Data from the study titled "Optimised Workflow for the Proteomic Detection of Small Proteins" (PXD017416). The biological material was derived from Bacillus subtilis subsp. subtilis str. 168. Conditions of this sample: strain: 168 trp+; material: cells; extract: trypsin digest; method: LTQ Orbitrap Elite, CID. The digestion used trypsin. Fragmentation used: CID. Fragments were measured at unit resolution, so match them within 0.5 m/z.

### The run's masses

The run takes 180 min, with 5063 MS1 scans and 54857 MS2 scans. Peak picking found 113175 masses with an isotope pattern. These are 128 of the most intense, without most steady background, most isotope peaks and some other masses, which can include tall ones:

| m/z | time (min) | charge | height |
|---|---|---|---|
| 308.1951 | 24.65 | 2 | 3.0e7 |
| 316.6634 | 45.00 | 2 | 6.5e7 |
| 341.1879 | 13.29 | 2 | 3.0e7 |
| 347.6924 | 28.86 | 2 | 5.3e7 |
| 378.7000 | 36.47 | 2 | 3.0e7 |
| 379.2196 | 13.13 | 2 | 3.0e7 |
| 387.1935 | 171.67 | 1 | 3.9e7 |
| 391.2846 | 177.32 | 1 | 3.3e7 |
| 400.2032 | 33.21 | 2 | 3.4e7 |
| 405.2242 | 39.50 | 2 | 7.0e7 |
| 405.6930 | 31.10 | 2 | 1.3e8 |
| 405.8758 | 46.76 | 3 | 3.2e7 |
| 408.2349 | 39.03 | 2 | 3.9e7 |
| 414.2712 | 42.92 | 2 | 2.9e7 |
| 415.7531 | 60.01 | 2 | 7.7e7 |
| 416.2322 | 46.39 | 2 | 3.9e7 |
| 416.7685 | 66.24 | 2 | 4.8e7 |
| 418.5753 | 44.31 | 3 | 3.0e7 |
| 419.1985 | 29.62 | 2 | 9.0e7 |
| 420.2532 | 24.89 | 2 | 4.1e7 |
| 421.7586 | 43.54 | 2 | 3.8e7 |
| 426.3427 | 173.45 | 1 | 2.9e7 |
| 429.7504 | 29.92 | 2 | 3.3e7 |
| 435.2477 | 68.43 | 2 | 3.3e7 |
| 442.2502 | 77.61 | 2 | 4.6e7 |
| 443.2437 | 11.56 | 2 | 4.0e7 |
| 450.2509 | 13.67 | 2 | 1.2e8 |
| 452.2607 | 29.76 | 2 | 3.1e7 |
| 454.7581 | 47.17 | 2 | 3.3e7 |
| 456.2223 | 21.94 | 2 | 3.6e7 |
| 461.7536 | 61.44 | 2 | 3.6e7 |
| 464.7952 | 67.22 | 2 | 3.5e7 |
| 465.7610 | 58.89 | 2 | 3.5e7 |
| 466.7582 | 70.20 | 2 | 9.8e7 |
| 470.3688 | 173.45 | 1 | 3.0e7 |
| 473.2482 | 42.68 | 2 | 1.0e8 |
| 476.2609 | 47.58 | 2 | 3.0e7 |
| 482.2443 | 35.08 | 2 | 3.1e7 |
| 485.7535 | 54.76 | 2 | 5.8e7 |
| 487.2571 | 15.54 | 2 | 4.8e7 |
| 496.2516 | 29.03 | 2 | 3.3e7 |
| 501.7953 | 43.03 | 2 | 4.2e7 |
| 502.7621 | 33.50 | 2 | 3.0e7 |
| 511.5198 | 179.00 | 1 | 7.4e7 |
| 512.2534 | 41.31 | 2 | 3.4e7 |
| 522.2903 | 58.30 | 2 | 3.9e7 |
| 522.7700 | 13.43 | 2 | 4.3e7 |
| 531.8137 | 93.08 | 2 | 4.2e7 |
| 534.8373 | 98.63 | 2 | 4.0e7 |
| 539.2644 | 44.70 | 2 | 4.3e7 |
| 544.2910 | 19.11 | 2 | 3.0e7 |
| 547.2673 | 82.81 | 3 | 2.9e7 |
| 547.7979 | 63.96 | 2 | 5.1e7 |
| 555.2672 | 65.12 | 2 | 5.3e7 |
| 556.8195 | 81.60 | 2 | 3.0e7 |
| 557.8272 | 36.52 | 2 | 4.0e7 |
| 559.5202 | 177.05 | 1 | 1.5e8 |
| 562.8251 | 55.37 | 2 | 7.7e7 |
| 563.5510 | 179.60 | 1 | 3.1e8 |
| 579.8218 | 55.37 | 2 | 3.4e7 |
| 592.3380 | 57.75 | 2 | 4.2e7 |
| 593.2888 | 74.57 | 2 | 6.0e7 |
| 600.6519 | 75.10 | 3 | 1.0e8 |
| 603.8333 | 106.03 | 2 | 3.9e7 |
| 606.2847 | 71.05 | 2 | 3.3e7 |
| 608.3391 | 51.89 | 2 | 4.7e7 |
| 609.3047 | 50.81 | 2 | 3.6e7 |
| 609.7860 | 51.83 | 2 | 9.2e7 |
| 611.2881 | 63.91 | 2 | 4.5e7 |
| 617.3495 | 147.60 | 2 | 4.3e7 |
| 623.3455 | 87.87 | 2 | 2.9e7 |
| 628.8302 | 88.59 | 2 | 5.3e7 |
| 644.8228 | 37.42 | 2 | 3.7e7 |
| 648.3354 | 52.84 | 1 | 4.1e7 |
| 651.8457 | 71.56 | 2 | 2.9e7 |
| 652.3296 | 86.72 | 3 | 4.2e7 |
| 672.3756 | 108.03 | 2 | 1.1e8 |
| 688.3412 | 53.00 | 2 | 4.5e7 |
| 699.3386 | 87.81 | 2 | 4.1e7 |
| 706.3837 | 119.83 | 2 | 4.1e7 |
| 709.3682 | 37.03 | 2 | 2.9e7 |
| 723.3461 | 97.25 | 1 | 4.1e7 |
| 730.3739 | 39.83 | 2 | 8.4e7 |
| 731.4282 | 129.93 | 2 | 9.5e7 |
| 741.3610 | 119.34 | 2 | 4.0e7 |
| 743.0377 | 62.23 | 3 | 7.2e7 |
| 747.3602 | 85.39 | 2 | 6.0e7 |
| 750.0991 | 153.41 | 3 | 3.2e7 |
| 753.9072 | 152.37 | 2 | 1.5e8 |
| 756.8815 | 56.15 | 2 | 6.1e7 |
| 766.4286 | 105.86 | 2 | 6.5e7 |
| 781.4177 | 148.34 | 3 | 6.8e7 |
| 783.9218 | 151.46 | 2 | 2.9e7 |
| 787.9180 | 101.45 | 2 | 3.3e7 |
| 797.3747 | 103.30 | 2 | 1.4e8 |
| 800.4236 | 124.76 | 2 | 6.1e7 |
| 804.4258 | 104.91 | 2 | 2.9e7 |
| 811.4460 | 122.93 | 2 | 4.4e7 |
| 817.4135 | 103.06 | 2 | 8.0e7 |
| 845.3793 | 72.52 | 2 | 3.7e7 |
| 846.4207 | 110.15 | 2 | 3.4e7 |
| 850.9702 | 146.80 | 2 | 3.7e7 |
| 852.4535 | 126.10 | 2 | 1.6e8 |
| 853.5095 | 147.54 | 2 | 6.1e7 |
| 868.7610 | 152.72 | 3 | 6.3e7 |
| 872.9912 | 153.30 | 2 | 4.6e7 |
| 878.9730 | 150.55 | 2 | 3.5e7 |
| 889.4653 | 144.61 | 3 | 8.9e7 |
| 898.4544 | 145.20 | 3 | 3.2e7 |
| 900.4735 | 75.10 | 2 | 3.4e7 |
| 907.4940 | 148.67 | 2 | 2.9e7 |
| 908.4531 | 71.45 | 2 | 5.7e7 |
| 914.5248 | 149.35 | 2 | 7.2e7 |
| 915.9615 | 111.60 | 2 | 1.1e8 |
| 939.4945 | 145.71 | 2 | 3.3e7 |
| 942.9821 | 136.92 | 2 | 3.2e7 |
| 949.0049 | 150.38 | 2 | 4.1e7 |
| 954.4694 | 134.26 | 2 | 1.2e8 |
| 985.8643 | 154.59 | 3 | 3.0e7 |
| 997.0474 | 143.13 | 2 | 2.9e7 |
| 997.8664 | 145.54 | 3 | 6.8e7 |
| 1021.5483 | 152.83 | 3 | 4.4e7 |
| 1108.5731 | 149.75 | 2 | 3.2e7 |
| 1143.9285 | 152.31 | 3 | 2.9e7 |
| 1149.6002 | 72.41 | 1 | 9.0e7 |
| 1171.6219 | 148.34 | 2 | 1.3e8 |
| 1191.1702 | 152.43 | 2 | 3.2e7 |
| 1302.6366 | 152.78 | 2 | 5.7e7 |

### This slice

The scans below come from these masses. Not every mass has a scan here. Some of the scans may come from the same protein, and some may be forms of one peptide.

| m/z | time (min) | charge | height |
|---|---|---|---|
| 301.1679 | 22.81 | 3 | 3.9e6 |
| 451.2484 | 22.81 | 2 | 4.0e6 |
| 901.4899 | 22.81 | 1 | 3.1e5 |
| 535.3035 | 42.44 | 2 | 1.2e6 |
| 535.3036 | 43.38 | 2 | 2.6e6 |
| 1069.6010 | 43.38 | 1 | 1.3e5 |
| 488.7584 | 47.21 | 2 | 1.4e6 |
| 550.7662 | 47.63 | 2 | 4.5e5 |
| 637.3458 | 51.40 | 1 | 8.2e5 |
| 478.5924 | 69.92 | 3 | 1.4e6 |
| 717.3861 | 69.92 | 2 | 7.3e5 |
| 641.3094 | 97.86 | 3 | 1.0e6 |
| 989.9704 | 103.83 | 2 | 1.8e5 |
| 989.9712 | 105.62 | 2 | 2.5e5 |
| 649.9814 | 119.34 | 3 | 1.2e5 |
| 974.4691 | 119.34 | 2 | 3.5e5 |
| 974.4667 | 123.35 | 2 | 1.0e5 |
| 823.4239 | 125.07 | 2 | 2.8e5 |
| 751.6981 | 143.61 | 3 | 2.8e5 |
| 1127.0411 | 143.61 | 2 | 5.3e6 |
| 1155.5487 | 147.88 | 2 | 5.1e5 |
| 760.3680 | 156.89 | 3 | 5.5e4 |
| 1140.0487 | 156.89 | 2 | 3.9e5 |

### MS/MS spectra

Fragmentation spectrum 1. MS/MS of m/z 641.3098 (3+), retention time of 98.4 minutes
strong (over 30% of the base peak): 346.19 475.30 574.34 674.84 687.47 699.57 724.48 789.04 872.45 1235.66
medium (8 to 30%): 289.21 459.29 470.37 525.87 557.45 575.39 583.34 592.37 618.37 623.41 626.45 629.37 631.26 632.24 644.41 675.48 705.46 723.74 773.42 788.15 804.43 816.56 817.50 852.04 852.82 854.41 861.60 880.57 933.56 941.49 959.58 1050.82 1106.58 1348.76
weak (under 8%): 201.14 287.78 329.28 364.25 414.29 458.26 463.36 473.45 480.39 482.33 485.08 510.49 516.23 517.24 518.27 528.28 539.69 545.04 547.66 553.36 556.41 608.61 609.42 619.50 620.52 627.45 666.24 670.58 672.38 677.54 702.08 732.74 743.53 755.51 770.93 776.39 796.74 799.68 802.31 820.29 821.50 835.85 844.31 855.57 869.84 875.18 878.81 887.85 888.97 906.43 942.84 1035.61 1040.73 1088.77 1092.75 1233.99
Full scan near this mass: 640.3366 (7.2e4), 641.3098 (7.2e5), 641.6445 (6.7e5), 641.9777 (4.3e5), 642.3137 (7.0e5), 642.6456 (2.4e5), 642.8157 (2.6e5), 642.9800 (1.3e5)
Peak identities:
| m/z | ion |
|---|---|
| 201.14 | b2+ |
| 287.78 | y5++ |
| 289.21 | y2+ |
| 329.28 | y3-NH3+ |
| 346.19 | y3+ |
| 458.26 | y4-NH3+ |
| 459.29 | b4+ |
| 475.30 | y4+ |
| 480.39 | b9++ |
| 482.33 | y8++ |
| 516.23 | b5+ |
| 525.87 | y9++ |
| 556.41 | y5-H2O+ |
| 574.34 | y5+ |
| 618.37 | b11++ |
| 626.45 | b6-H2O+ |
| 644.41 | b6+ |
| 674.84 | b12++ |
| 687.47 | y6+ |
| 724.48 | b13++ |
| 773.42 | b7+ |
| 788.15 | y14-H2O++ |
| 789.04 | b14++ |
| 816.56 | y7+ |
| 861.60 | y15++ |
| 872.45 | b8+ |
| 941.49 | b9-H2O+ |
| 959.58 | b9+ |
| 1106.58 | b10+ |
| 1235.66 | b11+ |
| 1348.76 | b12+ |
Rank 1: SLEEGQEVSFEIVEGNR (prob. 99%)

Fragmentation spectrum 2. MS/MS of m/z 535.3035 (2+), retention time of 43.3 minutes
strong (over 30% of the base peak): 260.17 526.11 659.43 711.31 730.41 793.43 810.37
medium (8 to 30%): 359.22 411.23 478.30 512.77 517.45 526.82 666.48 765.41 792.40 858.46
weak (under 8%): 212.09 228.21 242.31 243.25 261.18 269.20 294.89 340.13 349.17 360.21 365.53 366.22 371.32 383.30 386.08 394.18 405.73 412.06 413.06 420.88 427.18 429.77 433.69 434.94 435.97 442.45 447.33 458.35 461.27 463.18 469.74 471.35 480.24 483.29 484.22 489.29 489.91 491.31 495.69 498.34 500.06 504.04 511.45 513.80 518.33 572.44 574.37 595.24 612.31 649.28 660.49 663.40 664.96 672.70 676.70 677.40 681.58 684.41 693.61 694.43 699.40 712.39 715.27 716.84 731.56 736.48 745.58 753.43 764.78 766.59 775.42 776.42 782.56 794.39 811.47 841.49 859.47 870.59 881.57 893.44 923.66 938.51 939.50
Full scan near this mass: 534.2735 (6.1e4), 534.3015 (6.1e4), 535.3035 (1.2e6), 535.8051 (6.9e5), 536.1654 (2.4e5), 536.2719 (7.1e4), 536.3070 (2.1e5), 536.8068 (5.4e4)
Peak identities:
| m/z | ion |
|---|---|
| 260.17 | y2+ |
| 340.13 | b3+ |
| 359.22 | y3+ |
| 360.21 | y3+ isotope |
| 394.18 | b4-NH3+ |
| 411.23 | b4+ |
| 412.06 | b4+ isotope |
| 429.77 | y8++ |
| 458.35 | y4+ |
| 478.30 | y9++ |
| 498.34 | b5+ |
| 526.11 | precursor-H2O++ |
| 572.44 | y5+ |
| 612.31 | b6+ |
| 659.43 | y6+ |
| 660.49 | y6+ isotope |
| 711.31 | b7+ |
| 730.41 | y7+ |
| 731.56 | y7+ isotope |
| 792.40 | b8-H2O+ |
| 810.37 | b8+ |
| 811.47 | b8+ isotope |
| 841.49 | y8-NH3+ |
| 858.46 | y8+ |
| 859.47 | y8+ isotope |
Rank 1: [Carbamidomethyl]-GPQASNVVKL (prob. 85%); alternatively other (prob. 15%)

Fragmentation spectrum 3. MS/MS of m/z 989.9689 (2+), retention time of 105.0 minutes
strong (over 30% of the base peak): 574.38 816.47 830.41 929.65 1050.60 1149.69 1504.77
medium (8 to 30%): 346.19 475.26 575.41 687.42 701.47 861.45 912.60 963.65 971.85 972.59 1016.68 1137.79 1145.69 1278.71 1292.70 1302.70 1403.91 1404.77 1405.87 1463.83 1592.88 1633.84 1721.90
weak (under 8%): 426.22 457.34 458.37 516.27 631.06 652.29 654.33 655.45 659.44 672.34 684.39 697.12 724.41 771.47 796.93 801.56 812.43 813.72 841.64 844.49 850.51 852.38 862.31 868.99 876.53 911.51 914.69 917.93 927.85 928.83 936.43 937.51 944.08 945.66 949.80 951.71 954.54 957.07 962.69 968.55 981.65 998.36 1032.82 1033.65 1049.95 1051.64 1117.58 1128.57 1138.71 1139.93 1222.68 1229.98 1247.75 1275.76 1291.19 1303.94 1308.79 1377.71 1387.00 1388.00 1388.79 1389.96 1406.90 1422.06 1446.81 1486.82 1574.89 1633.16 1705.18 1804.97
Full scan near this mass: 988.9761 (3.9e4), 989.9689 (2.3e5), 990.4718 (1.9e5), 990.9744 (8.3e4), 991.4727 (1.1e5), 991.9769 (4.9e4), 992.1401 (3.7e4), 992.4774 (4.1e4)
Compared with scan 1, this peptide measures about 57.02 Da heavier. Shared peaks include that scan's y3+, y4+, y5+, y6+, y7+ and y15++. Moved by the same mass: scan 1's b4+ to 516.27, b6+ to 701.47, b7+ to 830.41, b8+ to 929.65, b9+ to 1016.68.
Peak identities:
| m/z | ion |
|---|---|
| 346.19 | y3+ |
| 457.34 | y4-H2O+ |
| 458.37 | y4-NH3+ |
| 475.26 | y4+ |
| 516.27 | b4+ |
| 574.38 | y5+ |
| 684.39 | b6-NH3+ |
| 687.42 | y6+ |
| 701.47 | b6+ |
| 796.93 | y14++ |
| 812.43 | b7-H2O+ |
| 816.47 | y7+ |
| 830.41 | b7+ |
| 861.45 | y15++ |
| 911.51 | b8-H2O+ |
| 912.60 | b8-NH3+ |
| 929.65 | b8+ |
| 963.65 | y8+ |
| 1016.68 | b9+ |
| 1050.60 | y9+ |
| 1051.64 | y9+ isotope |
| 1145.69 | b10-H2O+ |
| 1149.69 | y10+ |
| 1278.71 | y11+ |
| 1292.70 | b11+ |
| 1377.71 | a12+ |
| 1405.87 | b12+ |
| 1446.81 | y13-NH3+ |
| 1463.83 | y13+ |
| 1486.82 | b13-H2O+ |
| 1504.77 | b13+ |
| 1574.89 | y14-H2O+ |
| 1592.88 | y14+ |
| 1633.84 | b14+ |
| 1721.90 | y15+ |
| 1804.97 | b16+ |
Rank 1: [Carbamidomethyl]-SLEEGQEVSFEIVEGNR (prob. 85%); alternatively other (prob. 15%)

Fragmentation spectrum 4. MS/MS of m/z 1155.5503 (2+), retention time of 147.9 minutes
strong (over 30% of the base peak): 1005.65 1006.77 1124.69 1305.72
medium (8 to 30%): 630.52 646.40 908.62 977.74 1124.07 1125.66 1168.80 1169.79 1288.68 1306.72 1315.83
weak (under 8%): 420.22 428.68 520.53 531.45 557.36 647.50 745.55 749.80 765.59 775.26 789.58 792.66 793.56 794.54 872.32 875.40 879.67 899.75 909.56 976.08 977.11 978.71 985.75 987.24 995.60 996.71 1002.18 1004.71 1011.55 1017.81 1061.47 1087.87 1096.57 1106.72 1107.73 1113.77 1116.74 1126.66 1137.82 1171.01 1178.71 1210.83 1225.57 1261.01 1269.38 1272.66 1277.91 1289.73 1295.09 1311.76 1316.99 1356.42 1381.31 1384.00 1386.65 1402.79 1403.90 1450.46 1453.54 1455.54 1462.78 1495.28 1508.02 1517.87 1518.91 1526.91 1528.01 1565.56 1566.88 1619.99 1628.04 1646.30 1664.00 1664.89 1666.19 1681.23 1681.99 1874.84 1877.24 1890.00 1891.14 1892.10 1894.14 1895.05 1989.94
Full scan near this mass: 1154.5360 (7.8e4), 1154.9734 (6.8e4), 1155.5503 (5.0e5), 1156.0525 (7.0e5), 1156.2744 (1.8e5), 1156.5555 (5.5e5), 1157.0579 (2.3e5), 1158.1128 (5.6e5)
Peak identities:
| m/z | ion |
|---|---|
| 531.45 | b4+ |
| 630.52 | y6+ |
| 646.40 | b5+ |
| 647.50 | b5+ isotope |
| 745.55 | y7+ |
| 765.59 | a6+ |
| 793.56 | b6+ |
| 908.62 | y8+ or b7+ |
| 977.74 | b8-H2O+ |
| 978.71 | b8-H2O+ isotope |
| 995.60 | b8+ |
| 996.71 | b8+ isotope |
| 1005.65 | y9+ |
| 1006.77 | y9+ isotope |
| 1124.69 | b9-H2O+ |
| 1168.80 | y10+ |
| 1169.79 | y10+ isotope |
| 1288.68 | b10-NH3+ |
| 1289.73 | b10-NH3+ isotope |
| 1305.72 | b10+ |
| 1306.72 | b10+ isotope |
| 1315.83 | y11+ |
| 1316.99 | y11+ isotope |
| 1517.87 | y13+ |
| 1664.89 | y14+ |
| 1891.14 | b15+ |
| 1892.10 | b15+ isotope |
| 1894.14 | y16+ |
| 1895.05 | y16+ isotope |
Rank 1: [Carbamidomethyl]-VFINDFDSFYPYDPISVSK (prob. 70%); alternatively other (prob. 30%)

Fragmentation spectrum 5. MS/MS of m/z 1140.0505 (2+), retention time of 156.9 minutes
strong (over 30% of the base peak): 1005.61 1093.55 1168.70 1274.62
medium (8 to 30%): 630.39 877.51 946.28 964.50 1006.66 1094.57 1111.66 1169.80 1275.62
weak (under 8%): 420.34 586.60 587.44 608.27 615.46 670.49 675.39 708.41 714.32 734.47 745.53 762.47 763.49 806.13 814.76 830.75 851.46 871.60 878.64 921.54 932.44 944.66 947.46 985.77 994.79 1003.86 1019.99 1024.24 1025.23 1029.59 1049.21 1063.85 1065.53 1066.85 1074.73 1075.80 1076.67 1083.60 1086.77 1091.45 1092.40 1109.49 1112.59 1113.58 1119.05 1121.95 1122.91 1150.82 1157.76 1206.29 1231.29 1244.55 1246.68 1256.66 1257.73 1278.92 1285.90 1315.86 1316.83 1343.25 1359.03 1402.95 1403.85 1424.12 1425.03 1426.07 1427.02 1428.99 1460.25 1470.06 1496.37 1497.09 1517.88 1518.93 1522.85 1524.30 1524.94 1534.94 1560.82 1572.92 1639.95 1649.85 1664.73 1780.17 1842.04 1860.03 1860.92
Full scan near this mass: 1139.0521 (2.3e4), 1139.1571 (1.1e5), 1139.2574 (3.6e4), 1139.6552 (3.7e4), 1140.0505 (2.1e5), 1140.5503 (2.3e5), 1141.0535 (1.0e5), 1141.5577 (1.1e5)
Peak identities:
| m/z | ion |
|---|---|
| 420.34 | y4+ |
| 630.39 | y6+ |
| 762.47 | b6+ |
| 763.49 | b6+ isotope |
| 877.51 | b7+ |
| 878.64 | b7+ isotope |
| 964.50 | b8+ |
| 1005.61 | y9+ |
| 1006.66 | y9+ isotope |
| 1093.55 | b9-H2O+ |
| 1111.66 | b9+ |
| 1112.59 | b9+ isotope |
| 1168.70 | y10+ |
| 1169.80 | y10+ isotope |
| 1246.68 | a10+ |
| 1256.66 | b10-H2O+ |
| 1274.62 | b10+ |
| 1275.62 | b10+ isotope |
| 1315.86 | y11+ |
| 1316.83 | y11+ isotope |
| 1664.73 | y14+ |
| 1860.03 | b15+ |
Rank 1: [Delta:H(2)C(2)]-VFINDFDSFYPYDPISVSK (prob. 90%)

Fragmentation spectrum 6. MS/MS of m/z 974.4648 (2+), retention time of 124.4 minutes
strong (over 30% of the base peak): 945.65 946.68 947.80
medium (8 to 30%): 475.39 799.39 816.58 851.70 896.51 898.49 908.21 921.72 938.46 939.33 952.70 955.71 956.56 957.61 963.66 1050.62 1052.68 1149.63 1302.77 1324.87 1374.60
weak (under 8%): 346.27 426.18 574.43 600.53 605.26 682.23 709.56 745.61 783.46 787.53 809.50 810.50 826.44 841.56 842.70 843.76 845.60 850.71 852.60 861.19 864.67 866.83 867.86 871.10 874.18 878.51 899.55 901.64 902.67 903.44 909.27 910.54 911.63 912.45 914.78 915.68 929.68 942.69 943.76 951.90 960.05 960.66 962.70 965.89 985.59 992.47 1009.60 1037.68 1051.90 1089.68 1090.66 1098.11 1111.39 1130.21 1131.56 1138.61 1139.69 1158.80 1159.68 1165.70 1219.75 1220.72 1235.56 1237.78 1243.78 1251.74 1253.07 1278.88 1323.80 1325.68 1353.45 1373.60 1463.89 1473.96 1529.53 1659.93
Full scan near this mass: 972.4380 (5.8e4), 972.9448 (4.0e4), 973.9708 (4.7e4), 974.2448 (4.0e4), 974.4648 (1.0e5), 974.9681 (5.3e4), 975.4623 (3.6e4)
Compared with scan 1, this peptide measures about 26.01 Da heavier. Shared peaks include scan 1's y3+, y4+, y5+ and y7+. Shifted by that mass: that scan's b7+ to 799.39, b8+ to 898.49, b9+ to 985.59, b12+ to 1374.60.
Peak identities:
| m/z | ion |
|---|---|
| 346.27 | y3+ |
| 475.39 | y4+ |
| 574.43 | y5+ |
| 799.39 | b7+ |
| 816.58 | y7+ |
| 898.49 | b8+ |
| 899.55 | b8+ isotope |
| 945.65 | y8-H2O+ |
| 946.68 | y8-NH3+ |
| 947.80 | y8-NH3+ isotope |
| 963.66 | y8+ |
| 985.59 | b9+ |
| 1050.62 | y9+ |
| 1131.56 | y10-H2O+ |
| 1149.63 | y10+ |
| 1374.60 | b12+ |
| 1463.89 | y13+ |
| 1473.96 | b13+ |
| 1659.93 | b15+ |
Rank 1: [Delta:H(2)C(2)]-SLEEGQEVSFEIVEGNR (prob. 90%)

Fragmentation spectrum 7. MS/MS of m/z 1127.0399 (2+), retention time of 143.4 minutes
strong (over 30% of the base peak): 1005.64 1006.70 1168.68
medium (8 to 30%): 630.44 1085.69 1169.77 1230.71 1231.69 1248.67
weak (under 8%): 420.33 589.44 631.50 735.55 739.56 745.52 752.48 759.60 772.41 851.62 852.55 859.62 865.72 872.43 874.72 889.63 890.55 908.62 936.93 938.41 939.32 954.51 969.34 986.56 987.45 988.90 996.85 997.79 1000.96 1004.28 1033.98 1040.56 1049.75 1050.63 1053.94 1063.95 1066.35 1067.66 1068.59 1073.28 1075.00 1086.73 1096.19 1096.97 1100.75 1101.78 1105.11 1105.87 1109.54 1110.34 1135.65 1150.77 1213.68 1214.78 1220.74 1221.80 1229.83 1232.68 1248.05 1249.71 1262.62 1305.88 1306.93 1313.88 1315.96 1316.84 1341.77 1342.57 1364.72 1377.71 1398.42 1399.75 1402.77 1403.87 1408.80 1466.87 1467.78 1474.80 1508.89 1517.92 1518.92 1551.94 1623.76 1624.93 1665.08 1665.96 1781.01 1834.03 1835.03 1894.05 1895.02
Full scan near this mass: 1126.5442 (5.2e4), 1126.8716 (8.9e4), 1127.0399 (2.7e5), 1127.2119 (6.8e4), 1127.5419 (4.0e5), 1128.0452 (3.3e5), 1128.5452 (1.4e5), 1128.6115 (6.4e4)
Compared with scan 5, this peptide measures about 26.02 Da lighter. Shared peaks include that scan's y4+, y6+, y9+ and y10+. Moved by the same mass: that scan's b7+ to 851.62, b9+ to 1085.69, b10+ to 1248.67, b15+ to 1834.03.
Peak identities:
| m/z | ion |
|---|---|
| 420.33 | y4+ |
| 630.44 | y6+ |
| 631.50 | y6+ isotope |
| 745.52 | y7+ |
| 851.62 | b7+ |
| 852.55 | b7+ isotope |
| 908.62 | y8+ |
| 1004.28 | y17++ |
| 1005.64 | y9+ |
| 1006.70 | y9+ isotope |
| 1067.66 | b9-H2O+ |
| 1068.59 | b9-NH3+ |
| 1085.69 | b9+ |
| 1086.73 | b9+ isotope |
| 1150.77 | y10-H2O+ |
| 1168.68 | y10+ |
| 1169.77 | y10+ isotope |
| 1230.71 | b10-H2O+ |
| 1231.69 | b10-H2O+ isotope |
| 1248.67 | b10+ |
| 1249.71 | b10+ isotope |
| 1402.77 | y12+ |
| 1403.87 | y12+ isotope |
| 1508.89 | b12+ |
| 1517.92 | y13+ |
| 1518.92 | y13+ isotope |
| 1623.76 | b13+ |
| 1624.93 | b13+ isotope |
| 1834.03 | b15+ |
| 1835.03 | b15+ isotope |
| 1894.05 | y16+ |
| 1895.02 | y16+ isotope |
Rank 1: VFINDFDSFYPYDPISVSK (prob. 99%)

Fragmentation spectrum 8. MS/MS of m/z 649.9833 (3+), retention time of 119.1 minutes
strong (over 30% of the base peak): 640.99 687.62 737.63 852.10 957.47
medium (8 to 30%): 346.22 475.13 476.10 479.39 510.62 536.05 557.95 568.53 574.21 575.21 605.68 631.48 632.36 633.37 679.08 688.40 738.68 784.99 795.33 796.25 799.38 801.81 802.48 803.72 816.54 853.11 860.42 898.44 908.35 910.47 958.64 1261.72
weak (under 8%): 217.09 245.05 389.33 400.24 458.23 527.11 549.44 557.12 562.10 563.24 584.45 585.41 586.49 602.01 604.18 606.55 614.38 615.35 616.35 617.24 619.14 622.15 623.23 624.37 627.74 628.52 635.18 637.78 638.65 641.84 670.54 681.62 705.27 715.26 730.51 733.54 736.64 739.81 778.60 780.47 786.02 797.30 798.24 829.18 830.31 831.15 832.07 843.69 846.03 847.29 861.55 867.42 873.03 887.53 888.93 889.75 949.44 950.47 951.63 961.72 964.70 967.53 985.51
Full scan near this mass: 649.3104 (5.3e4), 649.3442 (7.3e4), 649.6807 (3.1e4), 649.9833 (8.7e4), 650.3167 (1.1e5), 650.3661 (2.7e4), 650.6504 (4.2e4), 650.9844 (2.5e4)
Same neutral mass as scan 6, at another charge, but 5 min earlier. Shared peaks include that scan's b7+, b8+, b9+, y3+, y4+, y5+ and y7+.
Peak identities:
| m/z | ion |
|---|---|
| 346.22 | y3+ |
| 475.13 | y4+ |
| 557.95 | b10-H2O++ |
| 574.21 | y5+ |
| 575.21 | y5+ isotope |
| 631.48 | b11++ |
| 679.08 | b12-H2O++ |
| 687.62 | y6+ or b12++ |
| 737.63 | b13++ |
| 799.38 | b7+ |
| 801.81 | b14++ |
| 816.54 | y7+ |
| 898.44 | b8+ |
| 985.51 | b9+ |
| 1261.72 | b11+ |
Rank 1: [Delta:H(2)C(2)]-SLEEGQEVSFEIVEGNR (prob. 80%); alternatively other (prob. 20%)

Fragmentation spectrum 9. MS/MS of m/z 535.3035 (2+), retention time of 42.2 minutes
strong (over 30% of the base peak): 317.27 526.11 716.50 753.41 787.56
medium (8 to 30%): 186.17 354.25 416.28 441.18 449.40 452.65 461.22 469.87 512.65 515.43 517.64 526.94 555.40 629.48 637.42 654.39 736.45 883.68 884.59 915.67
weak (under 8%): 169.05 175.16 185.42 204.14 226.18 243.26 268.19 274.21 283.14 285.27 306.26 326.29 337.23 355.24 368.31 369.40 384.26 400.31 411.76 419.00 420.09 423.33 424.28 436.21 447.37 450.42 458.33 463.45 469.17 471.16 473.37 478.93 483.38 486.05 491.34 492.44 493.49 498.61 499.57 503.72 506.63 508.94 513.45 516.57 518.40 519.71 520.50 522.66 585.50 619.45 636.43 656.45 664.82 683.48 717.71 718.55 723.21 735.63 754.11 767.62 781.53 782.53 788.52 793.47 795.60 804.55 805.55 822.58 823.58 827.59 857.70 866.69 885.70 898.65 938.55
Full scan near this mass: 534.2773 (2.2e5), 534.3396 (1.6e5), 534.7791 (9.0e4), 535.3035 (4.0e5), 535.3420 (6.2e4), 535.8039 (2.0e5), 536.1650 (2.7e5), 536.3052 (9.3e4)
Peak identities:
| m/z | ion |
|---|---|
| 283.14 | b3+ |
| 317.27 | y2+ |
| 326.29 | a4+ |
| 337.23 | b4-NH3+ |
| 354.25 | b4+ |
| 355.24 | b4+ isotope |
| 416.28 | y3+ |
| 423.33 | b5-H2O+ |
| 441.18 | b5+ |
| 449.40 | y8-H2O++ |
| 469.87 | b9++ |
| 515.43 | y4+ |
| 516.57 | y4+ isotope |
| 526.11 | precursor-H2O++ |
| 555.40 | b6+ |
| 629.48 | y5+ |
| 636.43 | b7-H2O+ |
| 637.42 | b7-NH3+ |
| 654.39 | b7+ |
| 716.50 | y6+ |
| 736.45 | b8-NH3+ |
| 753.41 | b8+ |
| 787.56 | y7+ |
| 788.52 | y7+ isotope |
| 915.67 | y8+ |
| 938.55 | b9+ |
Rank 1: GPQASNVVK[Carbamidomethyl]L (prob. 90%)

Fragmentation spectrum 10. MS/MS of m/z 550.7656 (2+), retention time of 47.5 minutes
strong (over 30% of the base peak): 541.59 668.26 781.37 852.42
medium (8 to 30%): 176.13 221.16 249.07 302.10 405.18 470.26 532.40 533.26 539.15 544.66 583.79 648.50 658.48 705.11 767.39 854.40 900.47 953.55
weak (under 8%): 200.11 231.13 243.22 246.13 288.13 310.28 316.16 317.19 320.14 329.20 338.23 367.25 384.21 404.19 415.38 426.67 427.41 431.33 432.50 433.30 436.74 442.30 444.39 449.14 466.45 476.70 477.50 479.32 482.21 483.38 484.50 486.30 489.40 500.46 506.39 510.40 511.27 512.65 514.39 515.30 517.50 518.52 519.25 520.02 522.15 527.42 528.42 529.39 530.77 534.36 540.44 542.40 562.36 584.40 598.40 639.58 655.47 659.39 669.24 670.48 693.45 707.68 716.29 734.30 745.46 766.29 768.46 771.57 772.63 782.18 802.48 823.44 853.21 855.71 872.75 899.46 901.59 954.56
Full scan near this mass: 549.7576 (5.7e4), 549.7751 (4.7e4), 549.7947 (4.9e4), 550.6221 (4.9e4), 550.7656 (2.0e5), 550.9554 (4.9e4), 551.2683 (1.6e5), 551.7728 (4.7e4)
Peak identities:
| m/z | ion |
|---|---|
| 221.16 | a2+ |
| 231.13 | b2-H2O+ |
| 249.07 | b2+ |
| 302.10 | b3-H2O+ |
| 310.28 | y2+ |
| 320.14 | b3+ |
| 367.25 | y3+ |
| 405.18 | a4+ |
| 433.30 | b4+ |
| 482.21 | y4+ |
| 539.15 | y5+ |
| 541.59 | precursor-H2O++ |
| 562.36 | b5+ |
| 668.26 | y6+ |
| 669.24 | y6+ isotope |
| 734.30 | b7+ |
| 781.37 | y7+ |
| 782.18 | y7+ isotope |
| 852.42 | y8+ |
| 953.55 | y9+ |
| 954.56 | y9+ isotope |
Rank 1: FTAIEGDGYK (prob. 99%)

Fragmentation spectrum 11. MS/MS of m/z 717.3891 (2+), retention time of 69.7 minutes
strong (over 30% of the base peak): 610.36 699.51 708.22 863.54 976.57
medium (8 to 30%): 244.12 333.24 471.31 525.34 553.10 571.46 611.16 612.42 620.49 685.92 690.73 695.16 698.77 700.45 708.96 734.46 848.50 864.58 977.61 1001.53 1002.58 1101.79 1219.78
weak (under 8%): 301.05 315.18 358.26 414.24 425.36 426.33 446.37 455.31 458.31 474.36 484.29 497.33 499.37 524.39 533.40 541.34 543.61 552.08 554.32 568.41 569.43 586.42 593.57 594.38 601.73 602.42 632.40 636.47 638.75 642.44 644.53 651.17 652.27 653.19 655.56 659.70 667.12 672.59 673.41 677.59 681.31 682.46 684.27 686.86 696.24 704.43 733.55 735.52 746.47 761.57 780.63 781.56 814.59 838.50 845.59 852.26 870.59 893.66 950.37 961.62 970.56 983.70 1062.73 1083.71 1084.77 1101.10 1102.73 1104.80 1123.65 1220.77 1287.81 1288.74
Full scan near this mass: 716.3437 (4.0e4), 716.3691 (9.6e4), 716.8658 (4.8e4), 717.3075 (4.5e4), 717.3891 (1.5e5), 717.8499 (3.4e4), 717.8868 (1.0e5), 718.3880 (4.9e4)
Peak identities:
| m/z | ion |
|---|---|
| 333.24 | y2+ |
| 446.37 | y3+ |
| 458.31 | b4+ |
| 533.40 | y4+ |
| 553.10 | y9++ |
| 571.46 | b5+ |
| 602.42 | y5-H2O+ |
| 610.36 | y10++ |
| 620.49 | y5+ |
| 708.22 | precursor-H2O++ |
| 734.46 | y6+ |
| 735.52 | y6+ isotope |
| 814.59 | b7+ |
| 845.59 | y7-H2O+ |
| 863.54 | y7+ |
| 864.58 | y7+ isotope |
| 970.56 | b9-H2O+ |
| 976.57 | y8+ |
| 977.61 | y8+ isotope |
| 1083.71 | b10-H2O+ |
| 1101.79 | b10+ |
| 1102.73 | b10+ isotope |
| 1104.80 | y9+ |
| 1219.78 | y10+ |
| 1220.77 | y10+ isotope |
| 1287.81 | b11+ |
| 1288.74 | b11+ isotope |
Rank 1: TLDKLENSSIWK (prob. 99%)

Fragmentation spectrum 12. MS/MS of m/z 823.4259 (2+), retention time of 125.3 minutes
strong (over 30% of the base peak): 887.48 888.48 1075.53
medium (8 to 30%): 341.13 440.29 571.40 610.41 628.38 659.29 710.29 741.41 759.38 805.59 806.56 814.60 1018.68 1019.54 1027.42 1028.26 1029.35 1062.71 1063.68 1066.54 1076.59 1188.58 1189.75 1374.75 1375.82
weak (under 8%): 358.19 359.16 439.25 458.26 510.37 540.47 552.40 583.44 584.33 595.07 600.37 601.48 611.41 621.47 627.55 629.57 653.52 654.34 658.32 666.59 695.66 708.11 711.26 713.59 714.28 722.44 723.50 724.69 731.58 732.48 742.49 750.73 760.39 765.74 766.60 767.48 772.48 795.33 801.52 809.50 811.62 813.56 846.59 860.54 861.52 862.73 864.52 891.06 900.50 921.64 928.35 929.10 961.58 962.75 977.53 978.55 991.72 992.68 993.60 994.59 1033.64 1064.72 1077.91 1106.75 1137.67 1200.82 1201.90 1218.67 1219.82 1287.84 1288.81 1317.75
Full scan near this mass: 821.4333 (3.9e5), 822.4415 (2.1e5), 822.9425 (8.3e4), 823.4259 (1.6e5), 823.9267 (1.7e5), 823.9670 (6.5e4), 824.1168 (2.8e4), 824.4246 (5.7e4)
Peak identities:
| m/z | ion |
|---|---|
| 341.13 | b3-H2O+ |
| 359.16 | b3+ |
| 440.29 | b4-H2O+ |
| 458.26 | b4+ |
| 571.40 | b5+ |
| 600.37 | a6+ |
| 610.41 | b6-H2O+ |
| 628.38 | b6+ |
| 629.57 | b6+ isotope |
| 659.29 | y6+ |
| 741.41 | b7-H2O+ |
| 742.49 | b7-H2O+ isotope |
| 759.38 | b7+ |
| 760.39 | b7+ isotope |
| 772.48 | y7-H2O+ |
| 814.60 | precursor-H2O++ |
| 887.48 | y8+ |
| 888.48 | y8+ isotope |
| 1018.68 | y9+ |
| 1019.54 | y9+ isotope |
| 1075.53 | y10+ |
| 1076.59 | y10+ isotope |
| 1188.58 | y11+ |
| 1189.75 | y11+ isotope |
| 1374.75 | y13+ |
| 1375.82 | y13+ isotope |
Rank 1: [Carbamidomethyl]-TISVIGMPMDLGQAR (prob. 70%); alternatively other (prob. 30%)

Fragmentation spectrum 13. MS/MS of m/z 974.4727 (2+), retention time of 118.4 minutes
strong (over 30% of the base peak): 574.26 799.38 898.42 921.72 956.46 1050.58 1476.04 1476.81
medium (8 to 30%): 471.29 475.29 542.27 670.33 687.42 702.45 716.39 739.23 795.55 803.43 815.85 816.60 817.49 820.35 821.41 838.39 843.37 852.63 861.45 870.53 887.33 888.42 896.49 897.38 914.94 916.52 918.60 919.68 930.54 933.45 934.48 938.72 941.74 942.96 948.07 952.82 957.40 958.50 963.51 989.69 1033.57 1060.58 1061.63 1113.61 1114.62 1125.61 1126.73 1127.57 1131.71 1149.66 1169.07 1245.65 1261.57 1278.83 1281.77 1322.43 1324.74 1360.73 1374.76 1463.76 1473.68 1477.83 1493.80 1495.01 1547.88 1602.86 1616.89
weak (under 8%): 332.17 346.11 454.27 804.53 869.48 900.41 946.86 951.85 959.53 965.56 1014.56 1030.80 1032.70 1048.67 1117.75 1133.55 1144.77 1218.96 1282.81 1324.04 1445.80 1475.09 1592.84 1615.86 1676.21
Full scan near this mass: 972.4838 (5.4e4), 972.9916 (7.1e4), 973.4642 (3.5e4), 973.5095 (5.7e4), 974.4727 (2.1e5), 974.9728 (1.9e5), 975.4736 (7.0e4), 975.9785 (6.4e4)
Same precursor as scan 6, but 6 min earlier. The peaks in common include that scan's y3+, y4+, y5+, y7+, y8+, y9+, y10+ and y13+.
Peak identities:
| m/z | ion |
|---|---|
| 346.11 | y3+ |
| 475.29 | y4+ |
| 542.27 | b5+ |
| 574.26 | y5+ |
| 670.33 | b6+ |
| 687.42 | y6+ |
| 799.38 | b7+ |
| 816.60 | y7+ |
| 817.49 | y7+ isotope |
| 861.45 | y15++ |
| 898.42 | b8+ |
| 963.51 | y8+ |
| 965.56 | precursor-H2O++ |
| 1033.57 | y9-NH3+ |
| 1050.58 | y9+ |
| 1114.62 | b10-H2O+ |
| 1149.66 | y10+ |
| 1261.57 | b11+ |
| 1374.76 | b12+ |
| 1463.76 | y13+ |
| 1473.68 | b13+ |
| 1592.84 | y14+ |
| 1602.86 | b14+ |
Rank 1: [Delta:H(2)C(2)]-SLEEGQEVSFEIVEGNR (prob. 90%)

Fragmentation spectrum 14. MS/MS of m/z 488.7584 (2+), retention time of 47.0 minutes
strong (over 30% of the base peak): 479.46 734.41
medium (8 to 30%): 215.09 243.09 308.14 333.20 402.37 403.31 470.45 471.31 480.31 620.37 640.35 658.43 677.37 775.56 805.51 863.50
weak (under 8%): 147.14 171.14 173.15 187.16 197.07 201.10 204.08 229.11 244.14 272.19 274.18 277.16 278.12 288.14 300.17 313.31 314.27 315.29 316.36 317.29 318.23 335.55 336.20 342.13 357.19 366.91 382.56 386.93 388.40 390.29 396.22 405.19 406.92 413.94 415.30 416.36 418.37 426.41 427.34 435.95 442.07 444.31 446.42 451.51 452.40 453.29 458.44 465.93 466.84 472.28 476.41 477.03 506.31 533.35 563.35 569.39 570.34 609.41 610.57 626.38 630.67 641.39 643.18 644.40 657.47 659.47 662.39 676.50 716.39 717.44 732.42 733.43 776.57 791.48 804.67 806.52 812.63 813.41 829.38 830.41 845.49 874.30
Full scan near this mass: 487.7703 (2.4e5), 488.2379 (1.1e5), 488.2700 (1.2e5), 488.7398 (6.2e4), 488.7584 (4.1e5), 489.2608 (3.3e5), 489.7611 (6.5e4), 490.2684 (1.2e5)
Relative to scan 11, this peptide measures about 457.26 Da lighter. Shared peaks include that scan's y2+, y3+, y4+, y5+, y6+ and y7+. Moved by the same mass: that scan's b7+ to 357.19 (b3+ here).
Peak identities:
| m/z | ion |
|---|---|
| 215.09 | a2+ |
| 243.09 | b2+ |
| 333.20 | y2+ |
| 357.19 | b3+ |
| 444.31 | b4+ |
| 446.42 | y3+ |
| 479.46 | precursor-H2O++ |
| 533.35 | y4+ |
| 620.37 | y5+ |
| 626.38 | b6-H2O+ |
| 716.39 | y6-H2O+ |
| 717.44 | y6-H2O+ isotope |
| 734.41 | y6+ |
| 813.41 | b7-NH3+ |
| 845.49 | y7-H2O+ |
| 863.50 | y7+ |
Rank 1: LENSSIWK (prob. 99%)

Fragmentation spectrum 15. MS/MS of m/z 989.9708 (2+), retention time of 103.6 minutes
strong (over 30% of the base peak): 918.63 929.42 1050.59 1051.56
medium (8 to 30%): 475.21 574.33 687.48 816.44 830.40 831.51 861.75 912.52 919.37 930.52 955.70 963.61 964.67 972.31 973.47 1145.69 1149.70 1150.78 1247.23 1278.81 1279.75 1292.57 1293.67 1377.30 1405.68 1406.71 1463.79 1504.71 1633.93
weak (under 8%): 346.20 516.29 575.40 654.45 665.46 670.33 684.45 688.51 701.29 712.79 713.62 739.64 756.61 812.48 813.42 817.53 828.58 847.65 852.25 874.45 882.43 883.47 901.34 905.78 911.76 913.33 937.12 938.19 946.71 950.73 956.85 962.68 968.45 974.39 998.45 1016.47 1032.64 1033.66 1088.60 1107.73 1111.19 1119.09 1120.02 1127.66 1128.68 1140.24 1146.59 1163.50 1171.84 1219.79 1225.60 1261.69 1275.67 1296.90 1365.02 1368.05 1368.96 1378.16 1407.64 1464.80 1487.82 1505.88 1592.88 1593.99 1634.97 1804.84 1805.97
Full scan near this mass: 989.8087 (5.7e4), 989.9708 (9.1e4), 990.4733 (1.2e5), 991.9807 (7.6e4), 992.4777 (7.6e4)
The same precursor as scan 3. Recurring here: scan 3's y7+, y8+, y9+, y10+, y11+, y13+, y14+ and y15++.
Peak identities:
| m/z | ion |
|---|---|
| 346.20 | y3+ |
| 475.21 | y4+ |
| 516.29 | b4+ |
| 574.33 | y5+ |
| 670.33 | y6-NH3+ |
| 684.45 | b6-NH3+ |
| 687.48 | y6+ |
| 688.51 | y6+ isotope |
| 701.29 | b6+ |
| 812.48 | b7-H2O+ |
| 813.42 | b7-NH3+ |
| 816.44 | y7+ |
| 817.53 | y7+ isotope |
| 830.40 | b7+ |
| 831.51 | b7+ isotope |
| 861.75 | y15++ |
| 912.52 | b8-NH3+ |
| 913.33 | b8-NH3+ isotope |
| 929.42 | b8+ |
| 930.52 | b8+ isotope |
| 963.61 | y8+ |
| 964.67 | y8+ isotope |
| 998.45 | b9-H2O+ |
| 1016.47 | b9+ |
| 1032.64 | y9-H2O+ |
| 1050.59 | y9+ |
| 1051.56 | y9+ isotope |
| 1145.69 | b10-H2O+ |
| 1149.70 | y10+ |
| 1150.78 | y10+ isotope |
| 1163.50 | b10+ |
| 1261.69 | y11-NH3+ |
| 1275.67 | b11-NH3+ |
| 1278.81 | y11+ |
| 1279.75 | y11+ isotope |
| 1292.57 | b11+ |
| 1293.67 | b11+ isotope |
| 1405.68 | b12+ |
| 1406.71 | y12+ |
| 1407.64 | y12+ isotope |
| 1463.79 | y13+ |
| 1464.80 | y13+ isotope |
| 1487.82 | b13-NH3+ |
| 1504.71 | b13+ |
| 1505.88 | b13+ isotope |
| 1592.88 | y14+ |
| 1593.99 | y14+ isotope |
| 1633.93 | b14+ |
| 1634.97 | b14+ isotope |
| 1804.84 | b16+ |
| 1805.97 | b16+ isotope |
Rank 1: [Carbamidomethyl]-SLEEGQEVSFEIVEGNR (prob. 65%); alternatively other (prob. 35%)

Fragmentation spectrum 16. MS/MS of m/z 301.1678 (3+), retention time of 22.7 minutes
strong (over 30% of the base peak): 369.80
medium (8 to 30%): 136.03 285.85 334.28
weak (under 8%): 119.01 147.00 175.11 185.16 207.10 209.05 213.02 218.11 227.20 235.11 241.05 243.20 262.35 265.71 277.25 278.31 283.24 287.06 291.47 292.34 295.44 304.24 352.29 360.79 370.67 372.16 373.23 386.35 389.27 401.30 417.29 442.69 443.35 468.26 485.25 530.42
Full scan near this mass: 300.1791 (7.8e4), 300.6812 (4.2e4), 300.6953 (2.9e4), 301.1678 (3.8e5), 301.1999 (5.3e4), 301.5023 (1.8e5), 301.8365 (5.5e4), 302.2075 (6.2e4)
Peak identities:
| m/z | ion |
|---|---|
| 136.03 | imm. Y |
| 175.11 | y1+ |
| 243.20 | b4++ |
| 265.71 | y4++ |
| 334.28 | y5++ |
| 369.80 | y6++ |
| 372.16 | b3+ |
| 373.23 | b3+ isotope |
| 417.29 | y3+ |
| 530.42 | y4+ |
Rank 1: YAHLIER (prob. 99%)

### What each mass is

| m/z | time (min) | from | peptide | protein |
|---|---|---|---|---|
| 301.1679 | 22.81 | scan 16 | YAHLIER | rocF |
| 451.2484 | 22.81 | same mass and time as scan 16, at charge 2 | YAHLIER | rocF |
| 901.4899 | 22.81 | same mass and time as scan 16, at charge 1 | YAHLIER | rocF |
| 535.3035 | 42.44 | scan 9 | GPQASNVVK[Carbamidomethyl]L | cspD |
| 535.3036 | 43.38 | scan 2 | [Carbamidomethyl]-GPQASNVVKL | cspD |
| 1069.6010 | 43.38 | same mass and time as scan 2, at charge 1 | [Carbamidomethyl]-GPQASNVVKL | cspD |
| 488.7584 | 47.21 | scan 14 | LENSSIWK | yxeB |
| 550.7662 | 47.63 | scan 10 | FTAIEGDGYK | cspD |
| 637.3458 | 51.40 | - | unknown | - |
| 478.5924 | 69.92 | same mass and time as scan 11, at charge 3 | TLDKLENSSIWK | yxeB |
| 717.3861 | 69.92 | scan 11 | TLDKLENSSIWK | yxeB |
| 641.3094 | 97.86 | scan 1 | SLEEGQEVSFEIVEGNR | cspD |
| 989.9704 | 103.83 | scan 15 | [Carbamidomethyl]-SLEEGQEVSFEIVEGNR (uncertain) | cspD, if the peptide is right |
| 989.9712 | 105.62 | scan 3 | [Carbamidomethyl]-SLEEGQEVSFEIVEGNR | cspD |
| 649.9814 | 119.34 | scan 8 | [Delta:H(2)C(2)]-SLEEGQEVSFEIVEGNR (uncertain) | cspD, if the peptide is right |
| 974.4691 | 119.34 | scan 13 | [Delta:H(2)C(2)]-SLEEGQEVSFEIVEGNR | cspD |
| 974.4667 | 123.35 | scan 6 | [Delta:H(2)C(2)]-SLEEGQEVSFEIVEGNR | cspD |
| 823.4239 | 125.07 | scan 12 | [Carbamidomethyl]-TISVIGMPMDLGQAR (uncertain) | rocF, if the peptide is right |
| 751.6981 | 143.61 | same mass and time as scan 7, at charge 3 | VFINDFDSFYPYDPISVSK | yxeB |
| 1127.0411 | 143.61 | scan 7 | VFINDFDSFYPYDPISVSK | yxeB |
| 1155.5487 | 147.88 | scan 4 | [Carbamidomethyl]-VFINDFDSFYPYDPISVSK (uncertain) | yxeB, if the peptide is right |
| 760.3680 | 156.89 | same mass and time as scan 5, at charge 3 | [Delta:H(2)C(2)]-VFINDFDSFYPYDPISVSK | yxeB |
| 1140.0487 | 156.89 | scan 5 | [Delta:H(2)C(2)]-VFINDFDSFYPYDPISVSK | yxeB |

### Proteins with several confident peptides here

- Scans 1, 2, 3, 6, 9, 10 and 13: 3 peptides of Cold shock protein CspD (cspD, P51777). These scans cover residues 30-66 of its 66 residues. Scans 8 and 15 may belong here too.
- Scans 5, 7, 11 and 14: 3 peptides of Iron(3+)-hydroxamate-binding protein YxeB (yxeB, P54941). These scans cover residues 264-275 and 285-303 of its 321 residues. Scan 4 may belong here too.